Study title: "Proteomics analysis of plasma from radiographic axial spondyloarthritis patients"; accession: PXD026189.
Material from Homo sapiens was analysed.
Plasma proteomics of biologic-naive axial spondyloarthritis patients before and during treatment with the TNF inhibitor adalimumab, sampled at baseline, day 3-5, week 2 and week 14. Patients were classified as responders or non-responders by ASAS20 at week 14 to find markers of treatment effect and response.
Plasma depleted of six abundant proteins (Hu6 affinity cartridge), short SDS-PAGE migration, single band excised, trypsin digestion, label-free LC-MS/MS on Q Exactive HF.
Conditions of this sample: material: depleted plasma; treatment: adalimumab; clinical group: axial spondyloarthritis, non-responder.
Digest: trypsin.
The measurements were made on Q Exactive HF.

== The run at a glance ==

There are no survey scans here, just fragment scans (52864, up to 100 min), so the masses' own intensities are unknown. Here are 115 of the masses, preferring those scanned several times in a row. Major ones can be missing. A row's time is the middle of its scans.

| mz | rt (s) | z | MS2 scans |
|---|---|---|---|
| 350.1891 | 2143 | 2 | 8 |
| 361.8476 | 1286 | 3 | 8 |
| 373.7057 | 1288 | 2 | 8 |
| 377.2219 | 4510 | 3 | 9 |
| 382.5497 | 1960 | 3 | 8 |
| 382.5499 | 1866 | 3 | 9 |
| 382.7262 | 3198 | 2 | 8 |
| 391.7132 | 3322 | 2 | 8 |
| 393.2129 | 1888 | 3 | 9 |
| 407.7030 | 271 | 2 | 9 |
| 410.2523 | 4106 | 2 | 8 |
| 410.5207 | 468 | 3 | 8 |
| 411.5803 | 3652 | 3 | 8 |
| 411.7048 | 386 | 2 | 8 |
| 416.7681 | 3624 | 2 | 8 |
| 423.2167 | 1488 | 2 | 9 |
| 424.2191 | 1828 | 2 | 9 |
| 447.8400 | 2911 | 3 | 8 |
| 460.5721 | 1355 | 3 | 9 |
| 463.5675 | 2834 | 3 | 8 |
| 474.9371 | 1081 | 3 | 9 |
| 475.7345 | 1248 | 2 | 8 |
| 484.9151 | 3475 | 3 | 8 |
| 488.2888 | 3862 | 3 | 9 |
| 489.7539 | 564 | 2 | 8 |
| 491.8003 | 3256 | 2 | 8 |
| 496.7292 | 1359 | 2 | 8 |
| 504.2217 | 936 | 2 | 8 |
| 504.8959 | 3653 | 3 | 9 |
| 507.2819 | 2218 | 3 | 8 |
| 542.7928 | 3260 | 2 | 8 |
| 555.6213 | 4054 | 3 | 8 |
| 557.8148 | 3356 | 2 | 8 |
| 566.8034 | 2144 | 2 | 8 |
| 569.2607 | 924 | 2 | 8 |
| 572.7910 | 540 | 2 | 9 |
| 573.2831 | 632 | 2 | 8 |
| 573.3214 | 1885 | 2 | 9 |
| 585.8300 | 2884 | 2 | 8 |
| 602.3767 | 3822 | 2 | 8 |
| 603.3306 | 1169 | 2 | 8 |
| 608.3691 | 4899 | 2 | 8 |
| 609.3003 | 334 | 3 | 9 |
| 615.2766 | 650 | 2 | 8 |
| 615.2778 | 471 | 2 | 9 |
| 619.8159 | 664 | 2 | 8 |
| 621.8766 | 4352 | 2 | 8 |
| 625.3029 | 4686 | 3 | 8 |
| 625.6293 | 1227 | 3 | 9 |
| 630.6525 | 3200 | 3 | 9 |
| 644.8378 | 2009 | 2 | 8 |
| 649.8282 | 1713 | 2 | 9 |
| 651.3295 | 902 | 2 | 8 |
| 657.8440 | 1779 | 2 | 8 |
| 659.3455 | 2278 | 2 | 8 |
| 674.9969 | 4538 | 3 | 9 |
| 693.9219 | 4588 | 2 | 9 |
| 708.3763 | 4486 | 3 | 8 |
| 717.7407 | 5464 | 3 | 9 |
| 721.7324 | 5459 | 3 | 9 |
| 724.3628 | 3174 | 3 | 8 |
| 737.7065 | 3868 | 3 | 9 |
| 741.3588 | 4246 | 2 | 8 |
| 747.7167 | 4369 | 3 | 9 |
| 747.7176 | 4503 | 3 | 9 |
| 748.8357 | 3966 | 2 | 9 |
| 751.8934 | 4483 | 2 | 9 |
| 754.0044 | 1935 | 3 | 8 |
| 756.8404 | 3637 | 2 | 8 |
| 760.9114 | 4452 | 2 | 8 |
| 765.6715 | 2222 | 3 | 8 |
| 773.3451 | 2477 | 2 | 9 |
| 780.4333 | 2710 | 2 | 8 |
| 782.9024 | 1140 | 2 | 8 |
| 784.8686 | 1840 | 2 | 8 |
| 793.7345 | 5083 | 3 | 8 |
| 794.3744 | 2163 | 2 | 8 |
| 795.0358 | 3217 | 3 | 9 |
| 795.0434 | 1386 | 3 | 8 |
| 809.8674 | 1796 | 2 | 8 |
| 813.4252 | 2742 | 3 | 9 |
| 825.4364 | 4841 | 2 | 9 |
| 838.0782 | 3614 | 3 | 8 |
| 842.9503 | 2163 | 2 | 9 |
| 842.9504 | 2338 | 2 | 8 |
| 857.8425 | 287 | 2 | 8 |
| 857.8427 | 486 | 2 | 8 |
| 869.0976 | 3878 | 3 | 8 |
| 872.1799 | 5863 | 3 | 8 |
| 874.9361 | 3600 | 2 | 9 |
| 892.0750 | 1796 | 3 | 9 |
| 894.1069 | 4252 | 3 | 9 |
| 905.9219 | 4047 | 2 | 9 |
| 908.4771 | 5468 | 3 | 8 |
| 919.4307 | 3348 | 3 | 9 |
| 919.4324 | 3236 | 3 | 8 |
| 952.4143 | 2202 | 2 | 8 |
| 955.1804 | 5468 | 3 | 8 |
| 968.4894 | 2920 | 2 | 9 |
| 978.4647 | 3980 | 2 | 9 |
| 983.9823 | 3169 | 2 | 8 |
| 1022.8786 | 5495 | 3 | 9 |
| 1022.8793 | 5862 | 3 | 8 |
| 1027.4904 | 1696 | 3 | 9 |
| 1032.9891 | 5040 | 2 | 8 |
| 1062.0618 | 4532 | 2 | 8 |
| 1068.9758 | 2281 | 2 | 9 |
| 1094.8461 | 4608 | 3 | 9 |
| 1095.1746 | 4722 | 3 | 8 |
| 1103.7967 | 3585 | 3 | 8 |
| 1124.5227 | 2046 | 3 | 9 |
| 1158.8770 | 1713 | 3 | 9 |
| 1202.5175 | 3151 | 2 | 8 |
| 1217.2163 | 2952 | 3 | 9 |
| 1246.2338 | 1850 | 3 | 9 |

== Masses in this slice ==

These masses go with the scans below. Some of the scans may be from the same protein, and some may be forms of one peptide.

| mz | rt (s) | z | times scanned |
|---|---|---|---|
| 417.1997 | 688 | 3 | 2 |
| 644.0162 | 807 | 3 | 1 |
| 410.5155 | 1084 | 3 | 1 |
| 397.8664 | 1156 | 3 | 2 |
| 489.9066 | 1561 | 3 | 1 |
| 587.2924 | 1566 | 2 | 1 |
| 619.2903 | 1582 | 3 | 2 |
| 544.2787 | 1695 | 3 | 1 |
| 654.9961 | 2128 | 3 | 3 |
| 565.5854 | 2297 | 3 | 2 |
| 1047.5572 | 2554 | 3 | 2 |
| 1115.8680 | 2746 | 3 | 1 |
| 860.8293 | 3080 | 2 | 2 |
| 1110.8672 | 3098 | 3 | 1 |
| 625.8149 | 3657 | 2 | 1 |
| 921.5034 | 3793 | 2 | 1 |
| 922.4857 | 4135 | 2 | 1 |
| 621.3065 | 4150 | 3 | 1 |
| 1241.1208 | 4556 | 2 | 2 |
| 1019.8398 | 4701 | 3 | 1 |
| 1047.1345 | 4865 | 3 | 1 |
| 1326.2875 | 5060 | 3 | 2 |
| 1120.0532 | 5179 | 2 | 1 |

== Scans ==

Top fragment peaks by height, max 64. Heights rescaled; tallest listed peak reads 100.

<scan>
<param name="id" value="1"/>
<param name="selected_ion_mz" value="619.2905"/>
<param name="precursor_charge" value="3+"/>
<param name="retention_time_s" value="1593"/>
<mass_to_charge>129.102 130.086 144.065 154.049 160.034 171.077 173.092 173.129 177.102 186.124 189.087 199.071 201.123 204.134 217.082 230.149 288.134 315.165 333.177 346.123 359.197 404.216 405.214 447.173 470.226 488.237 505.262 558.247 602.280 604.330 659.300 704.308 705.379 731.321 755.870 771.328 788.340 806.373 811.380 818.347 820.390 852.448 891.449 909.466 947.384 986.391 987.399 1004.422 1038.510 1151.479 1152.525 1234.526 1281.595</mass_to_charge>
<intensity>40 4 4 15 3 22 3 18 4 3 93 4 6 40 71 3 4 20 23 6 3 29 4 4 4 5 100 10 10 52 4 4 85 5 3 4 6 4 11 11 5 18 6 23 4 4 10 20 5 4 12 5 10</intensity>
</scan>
Interpretation: SEETKENEGFTVTAEGK
Probability correct: 0.99
Ion assignments: 505.26 [y5+]; 189.09 [a2+]; 705.38 [y7+]; 217.08 [b2+]; 604.33 [y6+]; 204.13 [y2+]; 129.10 [y1-H2O+]; 404.22 [y4+]; 909.47 [y9+]; 333.18 [y3+]; 315.17 [y3-H2O+]; 1004.42 [b9+]; 852.45 [y8+]; 173.13 [internal-TV-CO]; 811.38 [y15-H2O++]; 818.35 [b7+]; 1281.60 [y12+]; 987.40 [b9-NH3+]; 558.25 [b5-NH3+]; 201.12 [internal-TV]; 891.45 [y9-H2O+]; 346.12 [b3+]; 488.24 [y5-NH3+]; 820.39 [y15++]; 1038.51 [y10+]; 1234.53 [b11-H2O+]; 447.17 [b4+]; 199.07 [b2-H2O+]; 947.38 [b8+]; 130.09 [y1-NH3+]; 1151.48 [b10+]; 986.39 [b9-H2O+]; 704.31 [b6+]; 405.21 [internal-GFTV]; 288.13 [b5++]; 755.87 [y14++]; 186.12 [y2-H2O+]; 230.15 [internal-TK]; 173.09 [internal-TA]

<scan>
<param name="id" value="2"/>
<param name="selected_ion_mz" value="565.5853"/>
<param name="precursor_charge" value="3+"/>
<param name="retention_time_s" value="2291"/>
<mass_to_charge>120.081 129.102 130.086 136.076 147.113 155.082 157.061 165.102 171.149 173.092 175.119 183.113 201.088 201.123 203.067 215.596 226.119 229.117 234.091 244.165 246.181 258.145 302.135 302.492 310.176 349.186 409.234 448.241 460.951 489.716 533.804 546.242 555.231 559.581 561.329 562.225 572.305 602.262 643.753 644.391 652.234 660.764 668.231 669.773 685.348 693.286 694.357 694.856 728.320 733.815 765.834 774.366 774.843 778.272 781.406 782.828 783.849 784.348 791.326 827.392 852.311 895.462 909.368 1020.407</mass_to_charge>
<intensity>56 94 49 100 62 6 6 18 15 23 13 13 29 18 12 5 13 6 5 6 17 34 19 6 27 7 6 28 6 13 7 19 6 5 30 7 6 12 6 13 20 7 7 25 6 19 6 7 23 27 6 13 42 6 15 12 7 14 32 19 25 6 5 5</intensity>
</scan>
Interpretation: LDKAC(cam)EPGVDYVYK plus a calcium ion in place of two protons (+37.947 Da), site not determined
Probability correct: 0.90
Ion assignments: 136.08 [imm. Y]; 129.10 [y1-H2O+]; 147.11 [y1+]; 130.09 [y1-NH3+]; 791.33 [y13++]; 310.18 [y2+]; 733.82 [y12++]; 852.31 [b7+]; 669.77 [y11++]; 693.29 [b12++]; 201.12 [a2+]; 782.83 [y13-NH3++]; 562.23 [b10++]; 660.76 [y11-H2O++]; 572.31 [y4+]; 229.12 [b2+]; 643.75 [b11++]; 559.58 [prec-H2O+++]

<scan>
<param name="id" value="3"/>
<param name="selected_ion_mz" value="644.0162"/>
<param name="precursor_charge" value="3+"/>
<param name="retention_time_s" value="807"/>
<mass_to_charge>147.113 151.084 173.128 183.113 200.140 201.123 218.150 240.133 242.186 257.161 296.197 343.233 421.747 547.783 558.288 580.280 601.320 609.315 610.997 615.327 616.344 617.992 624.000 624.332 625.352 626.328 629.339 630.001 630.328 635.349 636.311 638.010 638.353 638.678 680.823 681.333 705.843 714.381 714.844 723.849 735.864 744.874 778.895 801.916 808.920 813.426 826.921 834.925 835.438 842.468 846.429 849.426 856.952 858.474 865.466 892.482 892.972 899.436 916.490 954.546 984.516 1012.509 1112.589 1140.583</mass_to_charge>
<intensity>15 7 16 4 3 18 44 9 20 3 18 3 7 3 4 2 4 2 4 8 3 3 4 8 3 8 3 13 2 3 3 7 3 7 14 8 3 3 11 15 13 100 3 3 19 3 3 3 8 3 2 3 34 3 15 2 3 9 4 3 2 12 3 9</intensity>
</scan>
Interpretation: VTIKPAPETEKRPQDAK and a sodium ion in place of a proton (+21.982 Da), position not fixed by the fragments
Probability correct: 0.90
Ion assignments: 744.87 [y13++]; 218.15 [y2+]; 856.95 [b15++]; 242.19 [internal-IK]; 808.92 [y14++]; 201.12 [b2+]; 296.20 [b3-H2O+]; 173.13 [a2+]; 147.11 [y1+]; 865.47 [y15++]; 735.86 [y13-H2O++]; 421.75 [y7++]; 638.01 [prec-H2O+++]; 611.00 [y16+++]; 558.29 [y5+]; 183.11 [b2-H2O+]; 200.14 [y2-H2O+]; 547.78 [y9++]; 343.23 [internal-TIK]

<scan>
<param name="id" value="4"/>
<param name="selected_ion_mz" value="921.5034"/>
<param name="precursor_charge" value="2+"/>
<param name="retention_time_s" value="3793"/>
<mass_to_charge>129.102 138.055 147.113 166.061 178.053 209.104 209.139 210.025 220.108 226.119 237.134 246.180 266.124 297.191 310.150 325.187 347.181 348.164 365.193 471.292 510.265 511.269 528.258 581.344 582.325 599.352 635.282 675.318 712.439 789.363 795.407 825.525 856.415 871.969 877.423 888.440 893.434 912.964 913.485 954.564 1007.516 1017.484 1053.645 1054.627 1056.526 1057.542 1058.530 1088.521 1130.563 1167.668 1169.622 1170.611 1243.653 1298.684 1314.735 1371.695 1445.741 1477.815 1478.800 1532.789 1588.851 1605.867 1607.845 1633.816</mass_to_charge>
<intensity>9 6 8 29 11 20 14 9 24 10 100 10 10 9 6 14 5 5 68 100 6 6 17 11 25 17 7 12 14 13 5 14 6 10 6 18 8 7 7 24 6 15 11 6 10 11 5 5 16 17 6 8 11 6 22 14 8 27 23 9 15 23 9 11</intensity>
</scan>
Interpretation: VHQYFNVELIQPGAVK
Probability correct: 0.99
Ion assignments: 471.29 [y5+]; 237.13 [b2+]; 365.19 [b3+]; 1477.82 [y13+]; 582.33 [y6-NH3+]; 954.56 [y9+]; 1605.87 [y14+]; 1314.74 [y12+]; 888.44 [b7+]; 528.26 [b4+]; 1167.67 [y11+]; 599.35 [y6+]; 1130.56 [b9+]; 1017.48 [b8+]; 1588.85 [y14-NH3+]; 712.44 [y7+]; 1371.70 [b11+]; 325.19 [internal-PGAV]; 209.14 [a2+]; 825.53 [y8+]; 789.36 [b6+]; 675.32 [b5+]; 1243.65 [b10+]; 1053.65 [y10+]; 226.12 [internal-QP]; 266.12 [internal-HQ]; 871.97 [y15++]; 246.18 [y2+]; 129.10 [y1-H2O+]; 147.11 [y1+]; 348.16 [b3-NH3+]; 347.18 [b3-H2O+]

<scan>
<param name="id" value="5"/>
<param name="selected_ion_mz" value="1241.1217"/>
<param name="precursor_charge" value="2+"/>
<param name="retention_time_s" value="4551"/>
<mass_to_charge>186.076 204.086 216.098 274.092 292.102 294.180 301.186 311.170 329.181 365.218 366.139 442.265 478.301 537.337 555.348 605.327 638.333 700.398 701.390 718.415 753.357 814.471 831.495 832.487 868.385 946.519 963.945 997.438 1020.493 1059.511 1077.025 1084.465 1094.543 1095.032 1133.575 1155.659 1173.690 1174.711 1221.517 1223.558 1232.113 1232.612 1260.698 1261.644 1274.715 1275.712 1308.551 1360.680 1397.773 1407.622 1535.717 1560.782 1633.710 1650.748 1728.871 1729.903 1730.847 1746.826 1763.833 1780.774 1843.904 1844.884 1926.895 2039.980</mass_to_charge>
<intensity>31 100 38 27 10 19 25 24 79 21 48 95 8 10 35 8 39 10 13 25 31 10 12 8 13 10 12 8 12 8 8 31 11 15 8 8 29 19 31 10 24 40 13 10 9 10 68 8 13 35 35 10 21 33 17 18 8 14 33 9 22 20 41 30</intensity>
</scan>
Interpretation: NTLIIYLDKVSHSEDDC(cam)LAFK
Probability correct: 0.99
Ion assignments: 442.27 [b4+]; 329.18 [b3+]; 1308.55 [y11+]; 1926.90 [y16+]; 1232.61 [prec-NH3++]; 638.33 [y5+]; 216.10 [b2+]; 1407.62 [y12+]; 555.35 [b5+]; 1535.72 [y13+]; 1763.83 [y15+]; 1650.75 [y14+]; 1084.47 [y9+]; 753.36 [y6+]; 1221.52 [y10+]; 2039.98 [y17+]; 1173.69 [b10+]; 301.19 [a3+]; 718.42 [b6+]; 1232.11 [prec-H2O++]; 311.17 [b3-H2O+]; 1843.90 [b16+]; 365.22 [y3+]; 1633.71 [y14-NH3+]; 294.18 [y2+]; 1728.87 [b15+]; 701.39 [b6-NH3+]; 868.39 [y7+]; 1397.77 [b12+]; 831.50 [b7+]; 1020.49 [y17++]; 963.95 [y16++]; 1094.54 [b19++]; 537.34 [b5-H2O+]; 700.40 [b6-H2O+]; 814.47 [b7-NH3+]; 946.52 [b8+]; 1155.66 [b10-H2O+]; 478.30 [y4+]; 1077.03 [y18++]; 997.44 [y8+]; 1133.58 [y19++]

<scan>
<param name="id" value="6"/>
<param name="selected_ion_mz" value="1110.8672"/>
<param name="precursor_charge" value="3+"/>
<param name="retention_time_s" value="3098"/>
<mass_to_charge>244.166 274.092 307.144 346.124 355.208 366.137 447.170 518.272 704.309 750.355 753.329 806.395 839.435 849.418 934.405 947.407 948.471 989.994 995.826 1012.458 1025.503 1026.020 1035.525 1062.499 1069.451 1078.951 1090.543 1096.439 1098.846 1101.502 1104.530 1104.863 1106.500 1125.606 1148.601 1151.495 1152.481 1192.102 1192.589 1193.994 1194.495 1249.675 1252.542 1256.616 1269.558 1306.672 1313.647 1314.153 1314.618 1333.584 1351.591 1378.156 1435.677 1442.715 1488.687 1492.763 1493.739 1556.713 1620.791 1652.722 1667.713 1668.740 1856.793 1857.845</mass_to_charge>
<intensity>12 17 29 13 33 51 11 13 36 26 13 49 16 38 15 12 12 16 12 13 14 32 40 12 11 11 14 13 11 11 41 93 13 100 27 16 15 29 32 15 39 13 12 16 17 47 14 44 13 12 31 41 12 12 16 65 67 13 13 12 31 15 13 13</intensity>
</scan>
Interpretation: SEETKENEGFTVTAEGKGQ(deam)GTLSVVTMYHAK isolated at M+1
Probability correct: 0.90
Ion assignments: 1104.86 [prec-NH3+++]; 1492.76 [y14+]; 1306.67 [y12+]; 1314.15 [y25++ 13C]; 1378.16 [y26++]; 1104.53 [prec-H2O+++]; 1035.53 [y9+]; 849.42 [y7+]; 704.31 [b6+]; 355.21 [y3+]; 1351.59 [b12+]; 1192.10 [y23++]; 1148.60 [y10+]; 750.36 [y6+]; 1256.62 [y24++]; 989.99 [y19++]; 839.44 [y16++]; 1151.50 [b10+]; 1313.65 [y25++]; 753.33 [b14-H2O++]; 1556.71 [b29++]; 1249.68 [y11+]; 346.12 [b3+]; 1012.46 [b19++]; 518.27 [y4+]; 1652.72 [b15+]; 1333.58 [b12-H2O+]; 1252.54 [b11+]; 947.41 [b8+]; 447.17 [b4+]

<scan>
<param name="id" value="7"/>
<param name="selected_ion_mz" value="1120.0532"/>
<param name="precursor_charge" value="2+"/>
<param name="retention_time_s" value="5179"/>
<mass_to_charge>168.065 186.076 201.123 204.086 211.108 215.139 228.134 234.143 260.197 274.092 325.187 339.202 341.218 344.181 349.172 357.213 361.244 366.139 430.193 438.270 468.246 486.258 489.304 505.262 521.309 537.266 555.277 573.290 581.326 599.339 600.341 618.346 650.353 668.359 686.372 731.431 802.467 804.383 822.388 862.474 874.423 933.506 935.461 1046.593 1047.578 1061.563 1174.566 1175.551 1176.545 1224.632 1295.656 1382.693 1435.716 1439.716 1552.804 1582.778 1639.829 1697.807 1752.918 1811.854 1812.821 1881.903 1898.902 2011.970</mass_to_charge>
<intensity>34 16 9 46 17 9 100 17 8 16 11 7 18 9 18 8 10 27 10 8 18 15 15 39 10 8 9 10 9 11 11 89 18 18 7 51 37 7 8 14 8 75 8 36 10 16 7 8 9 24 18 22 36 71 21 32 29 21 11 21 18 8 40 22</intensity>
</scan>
Interpretation: VQLSNDFD(-h2o)EYIMAIEQTIK
Probability correct: 0.55
Alternative assignments: VQLSNDFDE(-h2o)YIMAIEQTIK (prob. 0.35)
Positional isomers that this scan does not fully resolve.
Ion assignments, taking the likeliest candidate: 228.13 [b2+]; 618.35 [y5+]; 933.51 [y8+]; 731.43 [y6+]; 802.47 [y7+]; 1046.59 [y9+]; 1435.72 [y12+]; 1582.78 [y13+]; 2011.97 [y17+]; 1697.81 [y14+]; 1811.85 [y15+]; 341.22 [b3+]; 211.11 [b2-NH3+]; 489.30 [y4+]; 600.34 [y5-H2O+]; 361.24 [y3+]; 430.19 [internal-LSND]; 201.12 [internal-LS]; 215.14 [internal-TI]; 260.20 [y2+]; 804.38 [b7+]

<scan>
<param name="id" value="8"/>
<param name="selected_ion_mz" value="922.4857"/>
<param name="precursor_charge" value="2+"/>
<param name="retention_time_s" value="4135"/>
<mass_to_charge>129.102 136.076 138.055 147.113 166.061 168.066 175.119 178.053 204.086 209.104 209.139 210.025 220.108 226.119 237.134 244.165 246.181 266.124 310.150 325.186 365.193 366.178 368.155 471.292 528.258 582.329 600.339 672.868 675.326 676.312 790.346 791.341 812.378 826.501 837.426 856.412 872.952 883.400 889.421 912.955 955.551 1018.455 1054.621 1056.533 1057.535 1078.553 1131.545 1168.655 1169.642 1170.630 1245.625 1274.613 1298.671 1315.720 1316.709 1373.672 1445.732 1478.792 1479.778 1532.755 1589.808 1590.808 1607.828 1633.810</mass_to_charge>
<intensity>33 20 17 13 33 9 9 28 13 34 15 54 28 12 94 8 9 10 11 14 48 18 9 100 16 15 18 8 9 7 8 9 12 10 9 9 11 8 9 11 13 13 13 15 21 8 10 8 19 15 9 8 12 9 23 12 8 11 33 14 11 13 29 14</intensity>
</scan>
Compared with scan 4, the neutral mass is about 1.96 Da heavier. The peaks in common include scan 4's b2+, b3+, b4+, b5+, y1+, y2+ and y5+. Moved by the same mass: that scan's b11+ to 1373.67, y11+ to 1169.64, y12+ to 1316.71, y13+ to 1479.78, y14+ to 1607.83.
Interpretation: VHQYFN(deam)VELIQ(deam)PGAVK
Probability correct: 0.98
Ion assignments: 471.29 [y5+]; 237.13 [b2+]; 365.19 [b3+]; 129.10 [y1-H2O+]; 1479.78 [y13+]; 1607.83 [y14+]; 1316.71 [y12+]; 136.08 [imm. Y]; 1169.64 [y11+]; 600.34 [y6+]; 528.26 [b4+]; 209.14 [a2+]; 325.19 [internal-PGAV]; 955.55 [y9+]; 1054.62 [y10+]; 147.11 [y1+]; 1590.81 [y14-NH3+]; 1018.46 [b8+]; 1373.67 [b11+]; 226.12 [internal-PGA]; 1589.81 [y14-H2O+]; 872.95 [y15++]; 266.12 [internal-HQ]; 826.50 [y8+]; 1131.55 [b9+]; 675.33 [b5+]; 246.18 [y2+]; 889.42 [b7+]; 790.35 [b6+]

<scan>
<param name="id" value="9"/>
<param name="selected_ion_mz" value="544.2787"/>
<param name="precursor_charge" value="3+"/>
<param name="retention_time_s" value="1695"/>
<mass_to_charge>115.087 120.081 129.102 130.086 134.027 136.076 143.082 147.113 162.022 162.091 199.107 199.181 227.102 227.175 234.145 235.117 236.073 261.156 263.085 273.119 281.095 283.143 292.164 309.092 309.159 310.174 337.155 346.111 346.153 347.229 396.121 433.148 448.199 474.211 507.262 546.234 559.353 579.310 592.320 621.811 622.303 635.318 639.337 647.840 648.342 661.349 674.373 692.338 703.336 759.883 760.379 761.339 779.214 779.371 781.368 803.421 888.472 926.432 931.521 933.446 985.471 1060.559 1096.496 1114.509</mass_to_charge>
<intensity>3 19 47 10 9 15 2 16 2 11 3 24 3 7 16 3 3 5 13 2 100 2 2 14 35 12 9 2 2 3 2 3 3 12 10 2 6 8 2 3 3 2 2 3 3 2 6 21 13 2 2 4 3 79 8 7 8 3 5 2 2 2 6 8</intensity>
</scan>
Interpretation: (+26)-FYHPEKEDGKLNK
Probability correct: 0.85
Ion assignments: 129.10 [y1-H2O+]; 309.16 [a2+]; 120.08 [imm. F]; 147.11 [y1+]; 136.08 [imm. Y]; 474.21 [b3+]; 130.09 [y1-NH3+]; 337.16 [b2+]; 579.31 [y10++]; 803.42 [y7+]; 559.35 [y5+]; 674.37 [y6+]; 261.16 [y2+]; 931.52 [y8+]; 648.34 [y11++ 13C]; 647.84 [y11++]; 639.34 [y11-NH3++]; 1060.56 [y9+]

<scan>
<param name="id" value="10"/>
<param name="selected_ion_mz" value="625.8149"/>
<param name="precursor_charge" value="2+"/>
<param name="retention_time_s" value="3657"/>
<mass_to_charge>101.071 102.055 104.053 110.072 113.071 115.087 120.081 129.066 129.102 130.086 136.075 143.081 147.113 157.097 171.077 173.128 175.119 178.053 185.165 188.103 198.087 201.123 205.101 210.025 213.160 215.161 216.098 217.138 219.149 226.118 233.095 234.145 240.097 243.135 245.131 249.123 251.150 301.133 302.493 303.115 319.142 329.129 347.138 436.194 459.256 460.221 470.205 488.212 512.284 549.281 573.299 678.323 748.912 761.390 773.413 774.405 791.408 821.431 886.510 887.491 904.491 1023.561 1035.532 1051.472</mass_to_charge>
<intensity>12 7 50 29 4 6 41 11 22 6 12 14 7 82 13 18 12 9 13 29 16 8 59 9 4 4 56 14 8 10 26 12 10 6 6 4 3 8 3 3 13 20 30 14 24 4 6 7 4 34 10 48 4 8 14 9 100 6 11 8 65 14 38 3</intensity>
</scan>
Interpretation: NTMILEIC(cam)TR
Probability correct: 0.99
Ion assignments: 791.41 [y6+]; 904.49 [y7+]; 216.10 [b2+]; 104.05 [imm. M]; 678.32 [y5+]; 1035.53 [y8+]; 549.28 [y4+]; 347.14 [b3+]; 188.10 [a2+]; 329.13 [b3-H2O+]; 198.09 [b2-H2O+]; 436.19 [y3+]; 217.14 [internal-MI-CO]; 319.14 [a3+]; 175.12 [y1+]; 102.06 [imm. E]; 245.13 [internal-MI]; 243.14 [internal-LE]; 460.22 [b4+]
Likely interfering peptide: TMEQFTIHLTVNPQSK [z=3] - 147.11 [y1+]; 233.10 [b2+]; 234.15 [y2+]; 459.26 [y4+]; 573.30 [y5+]; 773.41 [y7+]; 1023.56 [y9+]

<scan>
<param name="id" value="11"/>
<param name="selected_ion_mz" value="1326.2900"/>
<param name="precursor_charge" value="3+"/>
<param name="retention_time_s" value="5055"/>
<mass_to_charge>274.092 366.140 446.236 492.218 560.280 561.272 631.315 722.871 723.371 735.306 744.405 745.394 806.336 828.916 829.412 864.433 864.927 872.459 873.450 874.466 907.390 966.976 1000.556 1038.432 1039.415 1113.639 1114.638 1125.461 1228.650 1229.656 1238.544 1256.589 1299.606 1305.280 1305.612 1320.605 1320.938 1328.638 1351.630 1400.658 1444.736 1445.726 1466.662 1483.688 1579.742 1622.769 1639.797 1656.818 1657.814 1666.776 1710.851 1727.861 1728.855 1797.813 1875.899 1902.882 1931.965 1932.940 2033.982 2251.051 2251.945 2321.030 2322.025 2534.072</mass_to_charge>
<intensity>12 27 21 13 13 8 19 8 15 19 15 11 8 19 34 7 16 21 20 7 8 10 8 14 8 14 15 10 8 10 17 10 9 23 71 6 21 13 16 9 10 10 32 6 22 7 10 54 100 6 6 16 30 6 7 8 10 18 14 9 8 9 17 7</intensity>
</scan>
Interpretation: YRGDQDATMSILDISMM(ox)TGFAPDTDDLKQLANGVDR
Probability correct: 0.85
Alternative assignments: YRGDQDATMSILDISM(ox)MTGFAPDTDDLKQLANGVDR (prob. 0.10)
Positional isomers that this scan does not fully resolve.
Ion assignments, taking the likeliest candidate: 1657.81 [y15+ 13C]; 1656.82 [y15+]; 829.41 [y15++ 13C]; 1466.66 [b13+]; 1728.86 [y16+ 13C]; 1579.74 [b14+]; 1320.94 [prec-NH3+++ 13C]; 446.24 [y4+]; 872.46 [y8+]; 828.92 [y15++]; 631.32 [y6+]; 735.31 [b6+]; 2322.03 [b21+ 13C]; 1238.54 [b11+]; 1727.86 [y16+]; 1351.63 [b12+]; 744.41 [y7+]; 723.37 [y13++ 13C]; 1114.64 [y10+ 13C]; 1038.43 [b9+]; 1113.64 [y10+]; 492.22 [b4+]; 560.28 [y5+]; 1125.46 [b10+]; 1229.66 [y11+ 13C]; 1444.74 [y13+]; 1931.97 [y18+]; 1639.80 [y15-NH3+]; 2321.03 [b21+]; 722.87 [y13++]; 806.34 [b7+]; 907.39 [b8+]; 1000.56 [y9+]; 1228.65 [y11+]; 864.43 [y16++]; 1320.61 [prec-NH3+++]; 1797.81 [b16+]; 1666.78 [b15+]

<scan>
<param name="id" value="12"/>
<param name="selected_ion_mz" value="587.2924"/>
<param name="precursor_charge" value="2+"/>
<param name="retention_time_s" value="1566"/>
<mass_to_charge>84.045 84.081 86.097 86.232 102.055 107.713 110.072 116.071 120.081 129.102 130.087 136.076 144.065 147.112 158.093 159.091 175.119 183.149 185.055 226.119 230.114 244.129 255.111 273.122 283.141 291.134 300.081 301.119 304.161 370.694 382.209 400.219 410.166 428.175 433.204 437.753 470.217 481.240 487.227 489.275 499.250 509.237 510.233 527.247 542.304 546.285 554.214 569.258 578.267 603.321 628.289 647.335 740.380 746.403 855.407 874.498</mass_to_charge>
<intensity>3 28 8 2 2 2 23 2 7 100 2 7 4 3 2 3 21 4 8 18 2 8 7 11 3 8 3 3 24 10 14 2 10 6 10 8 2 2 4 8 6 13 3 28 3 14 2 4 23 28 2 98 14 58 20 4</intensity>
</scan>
Interpretation: SD(-h2o)DKVTLEER
Probability correct: 0.50
Alternative assignments: S(-h2o)DDKVTLEER (prob. 0.30); SDD(-h2o)KVTLEER (prob. 0.10)
Positional isomers that this scan does not fully resolve.
Ion assignments, taking the likeliest candidate: 647.34 [y5+]; 746.40 [y6+]; 84.08 [imm. K-NH3]; 527.25 [b5+]; 304.16 [y2+]; 175.12 [y1+]; 546.29 [y4+]; 509.24 [b5-H2O+]; 433.20 [y3+]; 410.17 [b4-H2O+]; 185.06 [b2+]; 437.75 [y7++]; 86.10 [imm. L/I]; 244.13 [internal-DK]; 499.25 [a5+]; 428.18 [b4+]; 874.50 [y7+]; 84.05 [imm. E-H2O]; 300.08 [b3+]; 102.06 [imm. E]; 628.29 [b6+]; 158.09 [y1-NH3+]

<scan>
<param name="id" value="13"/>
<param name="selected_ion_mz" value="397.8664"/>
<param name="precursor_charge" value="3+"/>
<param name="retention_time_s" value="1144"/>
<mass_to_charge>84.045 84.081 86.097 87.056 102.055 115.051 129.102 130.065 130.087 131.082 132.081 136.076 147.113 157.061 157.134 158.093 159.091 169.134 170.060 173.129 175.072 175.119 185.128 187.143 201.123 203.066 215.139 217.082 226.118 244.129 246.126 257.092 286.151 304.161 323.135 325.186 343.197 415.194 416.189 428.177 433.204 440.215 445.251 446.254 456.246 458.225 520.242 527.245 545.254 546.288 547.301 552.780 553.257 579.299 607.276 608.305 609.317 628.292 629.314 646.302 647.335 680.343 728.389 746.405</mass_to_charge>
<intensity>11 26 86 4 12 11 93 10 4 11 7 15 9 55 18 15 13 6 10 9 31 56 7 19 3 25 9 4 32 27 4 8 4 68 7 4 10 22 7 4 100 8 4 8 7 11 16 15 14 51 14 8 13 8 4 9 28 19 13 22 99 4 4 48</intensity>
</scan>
Interpretation: SDDKVTLEER
Probability correct: 0.99
Ion assignments: 433.20 [y3+]; 647.34 [y5+]; 86.10 [imm. L/I]; 304.16 [y2+]; 175.12 [y1+]; 546.29 [y4+]; 746.41 [y6+]; 175.07 [a2+]; 244.13 [internal-DK]; 84.08 [imm. K-NH3]; 203.07 [b2+]; 415.19 [y3-H2O+]; 646.30 [b6+]; 628.29 [b6-H2O+]; 187.14 [internal-TL-CO]; 158.09 [y1-NH3+]; 527.25 [b5-H2O+]; 545.25 [b5+]; 102.06 [imm. E]; 84.05 [imm. E-H2O]; 458.23 [internal-DDKV]; 343.20 [internal-DKV]; 215.14 [internal-TL]; 173.13 [internal-VT-CO]; 552.78 [y9++]; 428.18 [b4-H2O+]; 286.15 [y2-H2O+]; 728.39 [y6-H2O+]; 201.12 [internal-VT]

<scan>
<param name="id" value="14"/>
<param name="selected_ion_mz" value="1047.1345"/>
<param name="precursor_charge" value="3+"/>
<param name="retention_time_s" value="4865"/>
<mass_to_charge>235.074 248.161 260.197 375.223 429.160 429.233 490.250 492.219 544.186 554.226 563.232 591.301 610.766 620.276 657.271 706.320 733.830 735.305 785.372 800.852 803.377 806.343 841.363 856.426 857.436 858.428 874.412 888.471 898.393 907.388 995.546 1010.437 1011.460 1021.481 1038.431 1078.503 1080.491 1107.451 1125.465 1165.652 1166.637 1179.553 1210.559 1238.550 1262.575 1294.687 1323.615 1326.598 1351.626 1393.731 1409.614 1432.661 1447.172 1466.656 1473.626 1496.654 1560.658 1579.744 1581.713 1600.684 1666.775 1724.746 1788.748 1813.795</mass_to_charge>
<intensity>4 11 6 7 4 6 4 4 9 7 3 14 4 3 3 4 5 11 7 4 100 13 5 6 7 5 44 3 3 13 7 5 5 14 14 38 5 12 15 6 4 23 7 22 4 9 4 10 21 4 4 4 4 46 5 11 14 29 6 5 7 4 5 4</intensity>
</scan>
Compared with scan 11, this peptide measures about 837.47 Da lighter. Recurring here: that scan's b8+, b9+, b10+, b11+, b12+, b13+, b14+ and b15+.
Interpretation: YRGDQDATMSILDISM(ox)M(ox)TGFAPDTDDLK
Probability correct: 0.99
Ion assignments: 803.38 [y7+]; 1466.66 [b13+]; 874.41 [y8+]; 1078.50 [y10+]; 1579.74 [b14+]; 1179.55 [y11+]; 1238.55 [b11+]; 1351.63 [b12+]; 1125.47 [b10+]; 1021.48 [y9+]; 1560.66 [y14+]; 1038.43 [b9+]; 591.30 [y5+]; 806.34 [b7+]; 907.39 [b8+]; 1107.45 [b10-H2O+]; 735.31 [b6+]; 1496.65 [y14-CH4SO+]; 1326.60 [y12+]; 544.19 [internal-PDTDD]; 554.23 [b10-H2O++]; 375.22 [y3+]; 1666.78 [b15+]; 785.37 [y7-H2O+]; 260.20 [y2+]; 429.23 [internal-SILD]; 1473.63 [y13+]; 1010.44 [a9+]; 733.83 [b13++]; 1788.75 [y16+]; 1409.61 [y13-CH4SO+]; 706.32 [y6+]; 490.25 [y4+]; 235.07 [internal-SM(ox)]; 492.22 [b4+]; 1813.80 [b16+]; 610.77 [b11-H2O++]; 429.16 [internal-PDTD]; 657.27 [internal-PDTDDL]; 620.28 [b5+]; 898.39 [b16-H2O++]; 563.23 [b10++]

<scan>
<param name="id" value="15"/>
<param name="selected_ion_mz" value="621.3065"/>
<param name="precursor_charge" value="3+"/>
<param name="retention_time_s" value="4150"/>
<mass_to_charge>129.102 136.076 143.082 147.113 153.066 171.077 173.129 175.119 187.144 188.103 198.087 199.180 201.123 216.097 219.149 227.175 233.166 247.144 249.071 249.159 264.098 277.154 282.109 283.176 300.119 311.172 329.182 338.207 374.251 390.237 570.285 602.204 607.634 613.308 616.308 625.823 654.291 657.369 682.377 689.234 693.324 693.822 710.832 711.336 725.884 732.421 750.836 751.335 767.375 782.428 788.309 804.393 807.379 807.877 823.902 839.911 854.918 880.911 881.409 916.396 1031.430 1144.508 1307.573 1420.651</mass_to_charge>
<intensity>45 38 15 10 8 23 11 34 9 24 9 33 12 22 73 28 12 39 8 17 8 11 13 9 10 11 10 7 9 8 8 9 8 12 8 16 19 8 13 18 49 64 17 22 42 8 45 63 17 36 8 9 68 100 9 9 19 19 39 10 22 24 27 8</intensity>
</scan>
Compared with scan 5, the neutral mass is about 619.33 Da lighter. The peaks in common include that scan's b2+ and b3+. Moved by the same mass: that scan's y11+ to 689.23 (y6+ here), y12+ to 788.31 (y7+ here), y13+ to 916.40 (y8+ here), y14+ to 1031.43 (y9+ here), y15+ to 1144.51 (y10+ here).
Interpretation: NTLIIYLDKVSHSEDD
Probability correct: 0.90
Ion assignments: 136.08 [imm. Y]; 1307.57 [y11+]; 188.10 [a2+]; 1144.51 [y10+]; 1031.43 [y9+]; 216.10 [b2+]; 711.34 [y12++ 13C]; 654.29 [y11++]; 689.23 [y6+]; 767.38 [y13++]; 710.83 [y12++]; 311.17 [b3-H2O+]; 329.18 [b3+]; 916.40 [y8+]; 602.20 [y5+]; 198.09 [b2-H2O+]; 1420.65 [y12+]; 788.31 [y7+]; 390.24 [internal-IIY]; 249.07 [y2+]

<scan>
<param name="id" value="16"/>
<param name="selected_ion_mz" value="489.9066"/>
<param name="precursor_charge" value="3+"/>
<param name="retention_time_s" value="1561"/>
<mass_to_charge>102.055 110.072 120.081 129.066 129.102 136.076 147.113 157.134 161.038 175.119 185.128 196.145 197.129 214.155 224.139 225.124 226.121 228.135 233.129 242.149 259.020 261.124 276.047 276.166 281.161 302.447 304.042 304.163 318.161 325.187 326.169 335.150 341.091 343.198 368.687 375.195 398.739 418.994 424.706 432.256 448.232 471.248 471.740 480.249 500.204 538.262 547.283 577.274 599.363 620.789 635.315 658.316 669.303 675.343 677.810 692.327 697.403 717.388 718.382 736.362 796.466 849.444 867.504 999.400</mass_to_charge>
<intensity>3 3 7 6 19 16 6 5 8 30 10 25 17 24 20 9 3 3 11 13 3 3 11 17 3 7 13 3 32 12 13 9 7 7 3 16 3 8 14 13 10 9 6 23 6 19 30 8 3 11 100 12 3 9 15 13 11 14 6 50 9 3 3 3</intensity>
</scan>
Interpretation: LNKLC(triox)RDELC(cam)R
Probability correct: 0.40
Ion assignments: 175.12 [y1+]; 677.81 [y10++]; 424.71 [y6++]; 620.79 [y9++]; 448.23 [y3+]; 335.15 [y2+]; 577.27 [y4+]; 500.20 [y7++]; 999.40 [y7+]; 669.30 [y10-NH3++]; 102.06 [imm. E]; 228.14 [b2+]

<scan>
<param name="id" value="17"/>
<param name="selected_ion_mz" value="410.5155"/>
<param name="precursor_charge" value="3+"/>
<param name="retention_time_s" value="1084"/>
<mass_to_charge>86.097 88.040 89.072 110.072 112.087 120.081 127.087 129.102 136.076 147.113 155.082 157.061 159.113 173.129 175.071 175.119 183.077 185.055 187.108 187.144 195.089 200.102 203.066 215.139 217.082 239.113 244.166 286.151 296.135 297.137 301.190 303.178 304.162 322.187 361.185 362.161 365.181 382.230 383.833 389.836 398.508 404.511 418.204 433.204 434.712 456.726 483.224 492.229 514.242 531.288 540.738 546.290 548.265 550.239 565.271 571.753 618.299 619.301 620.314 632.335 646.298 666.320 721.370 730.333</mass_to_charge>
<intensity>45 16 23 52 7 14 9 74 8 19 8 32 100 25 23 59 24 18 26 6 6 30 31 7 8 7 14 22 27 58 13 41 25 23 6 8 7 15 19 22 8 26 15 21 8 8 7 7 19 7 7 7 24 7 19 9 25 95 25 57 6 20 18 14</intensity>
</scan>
Compared with scan 13, this peptide measures about 37.95 Da heavier. Shared peaks include scan 13's b2+, b6+, y1+ and y2+. Shifted by that mass, divided by the ion's charge: that scan's y9++ to 571.75.
Interpretation: SDDKVTLEER and a calcium ion in place of two protons (+37.947 Da), position not fixed by the fragments
Probability correct: 0.90
Ion assignments: 175.12 [y1+]; 86.10 [imm. L/I]; 203.07 [b2+]; 404.51 [prec-H2O+++]; 304.16 [y2+]; 175.07 [a2+]; 286.15 [y2-H2O+]; 514.24 [y8++]; 185.06 [b2-H2O+]; 88.04 [imm. D]; 571.75 [y9++]; 456.73 [y7++]; 112.09 [imm. R-NH3]; 646.30 [b6+]

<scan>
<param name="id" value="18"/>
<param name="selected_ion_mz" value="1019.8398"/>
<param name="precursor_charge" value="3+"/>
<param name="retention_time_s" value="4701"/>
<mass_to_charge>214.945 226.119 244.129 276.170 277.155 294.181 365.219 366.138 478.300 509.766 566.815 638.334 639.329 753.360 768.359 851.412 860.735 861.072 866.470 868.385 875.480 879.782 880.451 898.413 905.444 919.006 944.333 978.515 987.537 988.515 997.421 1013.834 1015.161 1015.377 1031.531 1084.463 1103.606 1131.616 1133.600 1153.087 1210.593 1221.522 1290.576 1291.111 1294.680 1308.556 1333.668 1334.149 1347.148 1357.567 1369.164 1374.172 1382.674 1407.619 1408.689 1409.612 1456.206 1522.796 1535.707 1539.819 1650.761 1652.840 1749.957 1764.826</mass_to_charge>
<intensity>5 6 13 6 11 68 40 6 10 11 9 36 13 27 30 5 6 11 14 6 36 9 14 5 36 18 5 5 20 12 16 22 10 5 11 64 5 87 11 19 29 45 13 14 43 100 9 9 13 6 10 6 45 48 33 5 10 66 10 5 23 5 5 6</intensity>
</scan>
Compared with scan 5, the neutral mass is about 576.27 Da heavier. Recurring here: that scan's y7+, y8+, y9+, y10+, y11+, y12+, y13+ and y14+. Moved by the same mass: that scan's b3+ to 905.44 (b8+ here), b5+ to 1131.62 (b10+ here), b6+ to 1294.68 (b11+ here), b8+ to 1522.80 (b13+ here), b10+ to 1749.96 (b15+ here).
Interpretation: AFSDRNTLIIYLDKVSHSEDDC(cam)LAFK
Probability correct: 0.99
Ion assignments: 1308.56 [y11+]; 1131.62 [b10+]; 294.18 [y2+]; 1522.80 [b13+]; 1084.46 [y9+]; 1407.62 [y12+]; 1382.67 [b24++]; 1221.52 [y10+]; 1294.68 [b11+]; 365.22 [y3+]; 638.33 [y5+]; 905.44 [b8+]; 875.48 [b15++]; 768.36 [y13++]; 1210.59 [b21++]; 753.36 [y6+]; 1650.76 [y14+]; 1013.83 [prec-H2O+++]; 987.54 [b17++]; 1153.09 [b20++]; 919.01 [b16++]; 997.42 [y8+]; 866.47 [b15-H2O++]; 639.33 [b11-NH3++]; 1347.15 [b23++]; 244.13 [internal-DK]; 277.16 [y2-NH3+]; 509.77 [b9++]; 1535.71 [y13+]; 1456.21 [b25++]; 478.30 [y4+]; 1374.17 [b24-NH3++]; 868.39 [y7+]; 276.17 [y2-H2O+]; 978.52 [b17-H2O++]; 1749.96 [b15+]

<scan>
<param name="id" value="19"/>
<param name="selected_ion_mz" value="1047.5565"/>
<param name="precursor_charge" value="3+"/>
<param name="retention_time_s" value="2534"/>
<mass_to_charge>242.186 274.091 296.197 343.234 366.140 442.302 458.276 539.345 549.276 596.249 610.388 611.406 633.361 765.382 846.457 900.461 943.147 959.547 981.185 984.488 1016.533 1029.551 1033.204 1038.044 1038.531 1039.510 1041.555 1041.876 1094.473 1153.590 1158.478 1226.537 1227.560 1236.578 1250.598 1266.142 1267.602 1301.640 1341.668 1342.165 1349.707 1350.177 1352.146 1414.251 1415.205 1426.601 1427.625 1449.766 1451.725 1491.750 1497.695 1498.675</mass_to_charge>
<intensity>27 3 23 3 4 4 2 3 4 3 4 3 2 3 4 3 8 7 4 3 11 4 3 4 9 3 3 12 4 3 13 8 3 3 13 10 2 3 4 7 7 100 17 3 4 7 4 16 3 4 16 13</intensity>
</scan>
Interpretation: VTIKPAPETEKRPQ(deam)DAKNTMILEIC(cam)TR
Probability correct: 0.70
Alternative assignments: VTIKPAPETEKR(cit)PQDAKNTMILEIC(cam)TR (prob. 0.10)
Positional isomers that this scan does not fully resolve.
Ion assignments, taking the likeliest candidate: 1350.18 [y23++]; 242.19 [internal-IK]; 296.20 [b3-H2O+]; 1449.77 [y12+]; 1041.88 [prec-NH3+++]; 1266.14 [y21++]; 943.15 [y24+++]; 1342.17 [y23-NH3++ 13C]; 1038.04 [y17++]; 846.46 [b15++]; 1341.67 [y23-NH3++]; 442.30 [b4+]; 549.28 [y4+]; 610.39 [b6+]; 1414.25 [y24++]; 343.23 [internal-TIK]; 539.35 [b5+]; 1301.64 [y22++]; 1041.56 [prec-H2O+++]

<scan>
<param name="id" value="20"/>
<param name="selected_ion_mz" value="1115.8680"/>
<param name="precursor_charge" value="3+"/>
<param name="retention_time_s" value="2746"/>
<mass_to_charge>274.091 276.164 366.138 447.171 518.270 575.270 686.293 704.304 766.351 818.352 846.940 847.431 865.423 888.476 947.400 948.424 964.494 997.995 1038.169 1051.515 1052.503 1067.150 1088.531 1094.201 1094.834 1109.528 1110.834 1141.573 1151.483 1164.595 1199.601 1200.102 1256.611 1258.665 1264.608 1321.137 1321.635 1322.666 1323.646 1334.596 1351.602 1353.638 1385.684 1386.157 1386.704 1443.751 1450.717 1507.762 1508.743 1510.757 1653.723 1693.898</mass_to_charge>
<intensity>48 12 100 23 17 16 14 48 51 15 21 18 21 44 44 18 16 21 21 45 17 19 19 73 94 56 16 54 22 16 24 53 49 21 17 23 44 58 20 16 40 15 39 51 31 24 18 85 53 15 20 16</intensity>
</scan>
Against scan 1, the neutral mass is about 1489.73 Da heavier. Recurring here: that scan's b4+, b6+, b7+, b8+ and b10+.
Interpretation: SEETKENEGFTVTAEGKGQ(deam)GTLSVVTM(ox)YHAK
Probability correct: 0.55
Ion assignments: 1322.67 [y12+]; 1200.10 [y23++]; 1508.74 [y14+]; 766.35 [y6+]; 1386.16 [y26++]; 704.30 [b6+]; 1051.52 [y9+]; 1321.64 [y25++]; 947.40 [b8+]; 1351.60 [b12+]; 447.17 [b4+]; 1151.48 [b10+]; 998.00 [y19++]; 865.42 [y7+]; 847.43 [y16++]; 518.27 [y4+]; 1264.61 [y24++]; 964.49 [y8+]; 1334.60 [b12-NH3+]; 1164.60 [y10+]; 575.27 [b5+]; 818.35 [b7+]; 686.29 [b6-H2O+]

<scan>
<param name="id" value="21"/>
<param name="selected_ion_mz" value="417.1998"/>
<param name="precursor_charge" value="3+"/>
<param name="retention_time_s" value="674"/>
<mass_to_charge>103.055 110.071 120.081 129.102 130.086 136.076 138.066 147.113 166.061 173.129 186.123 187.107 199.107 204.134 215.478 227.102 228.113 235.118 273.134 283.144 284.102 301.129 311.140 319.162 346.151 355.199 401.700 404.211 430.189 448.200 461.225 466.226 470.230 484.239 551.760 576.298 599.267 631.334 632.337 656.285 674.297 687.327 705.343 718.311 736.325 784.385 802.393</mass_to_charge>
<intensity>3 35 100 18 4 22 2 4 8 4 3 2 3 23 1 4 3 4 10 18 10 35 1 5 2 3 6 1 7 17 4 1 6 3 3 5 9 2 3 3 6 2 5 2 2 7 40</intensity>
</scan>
Interpretation: FYHPEKEDGK
Probability correct: 0.99
Ion assignments: 120.08 [imm. F]; 802.39 [b6+]; 110.07 [imm. H]; 301.13 [internal-YH]; 204.13 [y2+]; 136.08 [imm. Y]; 283.14 [a2+]; 129.10 [y1-H2O+]; 448.20 [b3+]; 273.13 [b4++]; 599.27 [internal-PEKED]; 784.39 [b6-H2O+]; 430.19 [b3-H2O+]; 470.23 [y8++]; 674.30 [b5+]; 401.70 [b6++]; 576.30 [y5+]; 319.16 [y3+]; 705.34 [y6+]; 235.12 [internal-HP]; 130.09 [y1-NH3+]; 147.11 [y1+]; 227.10 [internal-PE]; 461.23 [y8-H2O++]; 186.12 [y2-H2O+]; 355.20 [internal-PEK]; 551.76 [y9++]; 484.24 [internal-PEKE]; 199.11 [internal-PE-CO]; 656.29 [b5-H2O+]; 687.33 [y6-H2O+]; 187.11 [y2-NH3+]; 466.23 [b7++]; 311.14 [b2+]

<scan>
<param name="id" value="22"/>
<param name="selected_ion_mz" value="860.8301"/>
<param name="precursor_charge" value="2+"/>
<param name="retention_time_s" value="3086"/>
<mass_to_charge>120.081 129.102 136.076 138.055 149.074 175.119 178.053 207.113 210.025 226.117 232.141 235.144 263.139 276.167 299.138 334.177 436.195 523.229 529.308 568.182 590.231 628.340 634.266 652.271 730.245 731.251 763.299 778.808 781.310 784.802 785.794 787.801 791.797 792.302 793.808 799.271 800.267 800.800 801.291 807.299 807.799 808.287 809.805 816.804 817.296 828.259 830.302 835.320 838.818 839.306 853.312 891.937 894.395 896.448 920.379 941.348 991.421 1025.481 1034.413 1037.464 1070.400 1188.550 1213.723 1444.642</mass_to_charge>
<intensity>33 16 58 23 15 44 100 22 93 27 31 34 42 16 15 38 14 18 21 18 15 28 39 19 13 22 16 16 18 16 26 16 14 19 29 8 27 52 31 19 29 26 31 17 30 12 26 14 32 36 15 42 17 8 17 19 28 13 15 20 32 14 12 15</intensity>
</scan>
Interpretation: unidentified

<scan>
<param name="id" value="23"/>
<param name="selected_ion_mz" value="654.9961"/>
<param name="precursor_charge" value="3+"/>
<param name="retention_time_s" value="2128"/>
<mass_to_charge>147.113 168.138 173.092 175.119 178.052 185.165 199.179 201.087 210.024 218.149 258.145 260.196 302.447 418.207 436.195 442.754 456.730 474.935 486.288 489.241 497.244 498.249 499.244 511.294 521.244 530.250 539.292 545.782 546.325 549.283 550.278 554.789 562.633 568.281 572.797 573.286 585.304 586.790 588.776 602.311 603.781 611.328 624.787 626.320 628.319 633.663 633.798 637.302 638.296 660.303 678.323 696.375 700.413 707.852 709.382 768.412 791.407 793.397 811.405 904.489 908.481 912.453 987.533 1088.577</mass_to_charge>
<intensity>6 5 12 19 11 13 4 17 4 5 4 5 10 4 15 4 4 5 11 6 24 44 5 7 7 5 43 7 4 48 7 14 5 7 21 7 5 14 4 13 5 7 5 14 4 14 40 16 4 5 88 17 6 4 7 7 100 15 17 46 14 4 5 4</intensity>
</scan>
Compared with scan 10, this peptide measures about 712.35 Da heavier. Recurring here: that scan's y1+, y3+, y4+, y5+, y6+ and y7+.
Interpretation: RPQDAKN(deam)TM(ox)ILEIC(cam)TR
Probability correct: 0.99
Ion assignments: 791.41 [y6+]; 678.32 [y5+]; 549.28 [y4+]; 904.49 [y7+]; 497.24 [b4+]; 175.12 [y1+]; 696.38 [b6+]; 811.41 [b7+]; 793.40 [b7-H2O+]; 436.20 [y3+]; 586.79 [b10++]; 633.66 [prec-CH4SO+++]; 568.28 [b5+]; 550.28 [b5-H2O+]; 521.24 [b9-H2O++]; 530.25 [b9++]; 987.53 [y8-CH4SO+]; 707.85 [b12++]; 912.45 [b8+]; 456.73 [b8++]; 1088.58 [y9-CH4SO+]

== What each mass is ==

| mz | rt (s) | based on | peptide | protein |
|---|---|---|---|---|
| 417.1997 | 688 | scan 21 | FYHPEKEDGK | C3 |
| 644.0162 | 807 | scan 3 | VTIKPAPETEKRPQDAK + a sodium ion in place of a proton (+21.982 Da) (site open) | C3 |
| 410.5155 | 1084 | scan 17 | SDDKVTLEER plus a calcium ion in place of two protons (+37.947 Da), site not determined | C3 |
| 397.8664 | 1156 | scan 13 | SDDKVTLEER | C3 |
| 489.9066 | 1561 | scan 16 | LNKLC(triox)RDELC(cam)R (only a guess) | C3, if the peptide is right |
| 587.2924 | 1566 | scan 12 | SD(-h2o)DKVTLEER (site uncertain) | C3 |
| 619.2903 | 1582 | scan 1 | SEETKENEGFTVTAEGK | C3 |
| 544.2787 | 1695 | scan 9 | (+26)-FYHPEKEDGKLNK | C3 |
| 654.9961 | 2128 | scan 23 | RPQDAKN(deam)TM(ox)ILEIC(cam)TR | C3 |
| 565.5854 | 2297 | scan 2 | LDKAC(cam)EPGVDYVYK with a calcium ion in place of two protons (+37.947 Da); the site is not settled | C3 |
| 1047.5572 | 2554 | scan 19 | VTIKPAPETEKRPQ(deam)DAKNTMILEIC(cam)TR (uncertain) | C3, if the peptide is right |
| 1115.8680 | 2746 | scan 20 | SEETKENEGFTVTAEGKGQ(deam)GTLSVVTM(ox)YHAK (uncertain) | C3, if the peptide is right |
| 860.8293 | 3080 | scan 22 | unknown | - |
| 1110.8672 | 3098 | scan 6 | SEETKENEGFTVTAEGKGQ(deam)GTLSVVTMYHAK isolated at M+1 | C3 |
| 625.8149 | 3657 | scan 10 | NTMILEIC(cam)TR | C3 |
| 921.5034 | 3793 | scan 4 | VHQYFNVELIQPGAVK | C3 |
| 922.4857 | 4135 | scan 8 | VHQYFN(deam)VELIQ(deam)PGAVK | C3 |
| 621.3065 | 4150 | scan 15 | NTLIIYLDKVSHSEDD | C3 |
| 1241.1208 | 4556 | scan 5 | NTLIIYLDKVSHSEDDC(cam)LAFK | C3 |
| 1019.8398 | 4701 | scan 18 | AFSDRNTLIIYLDKVSHSEDDC(cam)LAFK | C3 |
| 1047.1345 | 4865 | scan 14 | YRGDQDATMSILDISM(ox)M(ox)TGFAPDTDDLK | C3 |
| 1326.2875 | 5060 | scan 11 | YRGDQDATMSILDISMM(ox)TGFAPDTDDLKQLANGVDR (site uncertain) | C3 |
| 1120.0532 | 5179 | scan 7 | VQLSNDFD(-h2o)EYIMAIEQTIK (site uncertain) | C3 |

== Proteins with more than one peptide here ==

- Scans 1, 2, 3, 4, 5, 6, 7, 8, 9, 10, 11, 12, 13, 14, 15, 17, 18, 21 and 23: 16 peptides of Complement C3 (C3, P01024). These scans cover residues 1321-1351, 1365-1427, 1437-1478, 1492-1504, 1523-1546 and 1552-1570 of its 1663 residues. Scans 16, 19 and 20 may belong here too.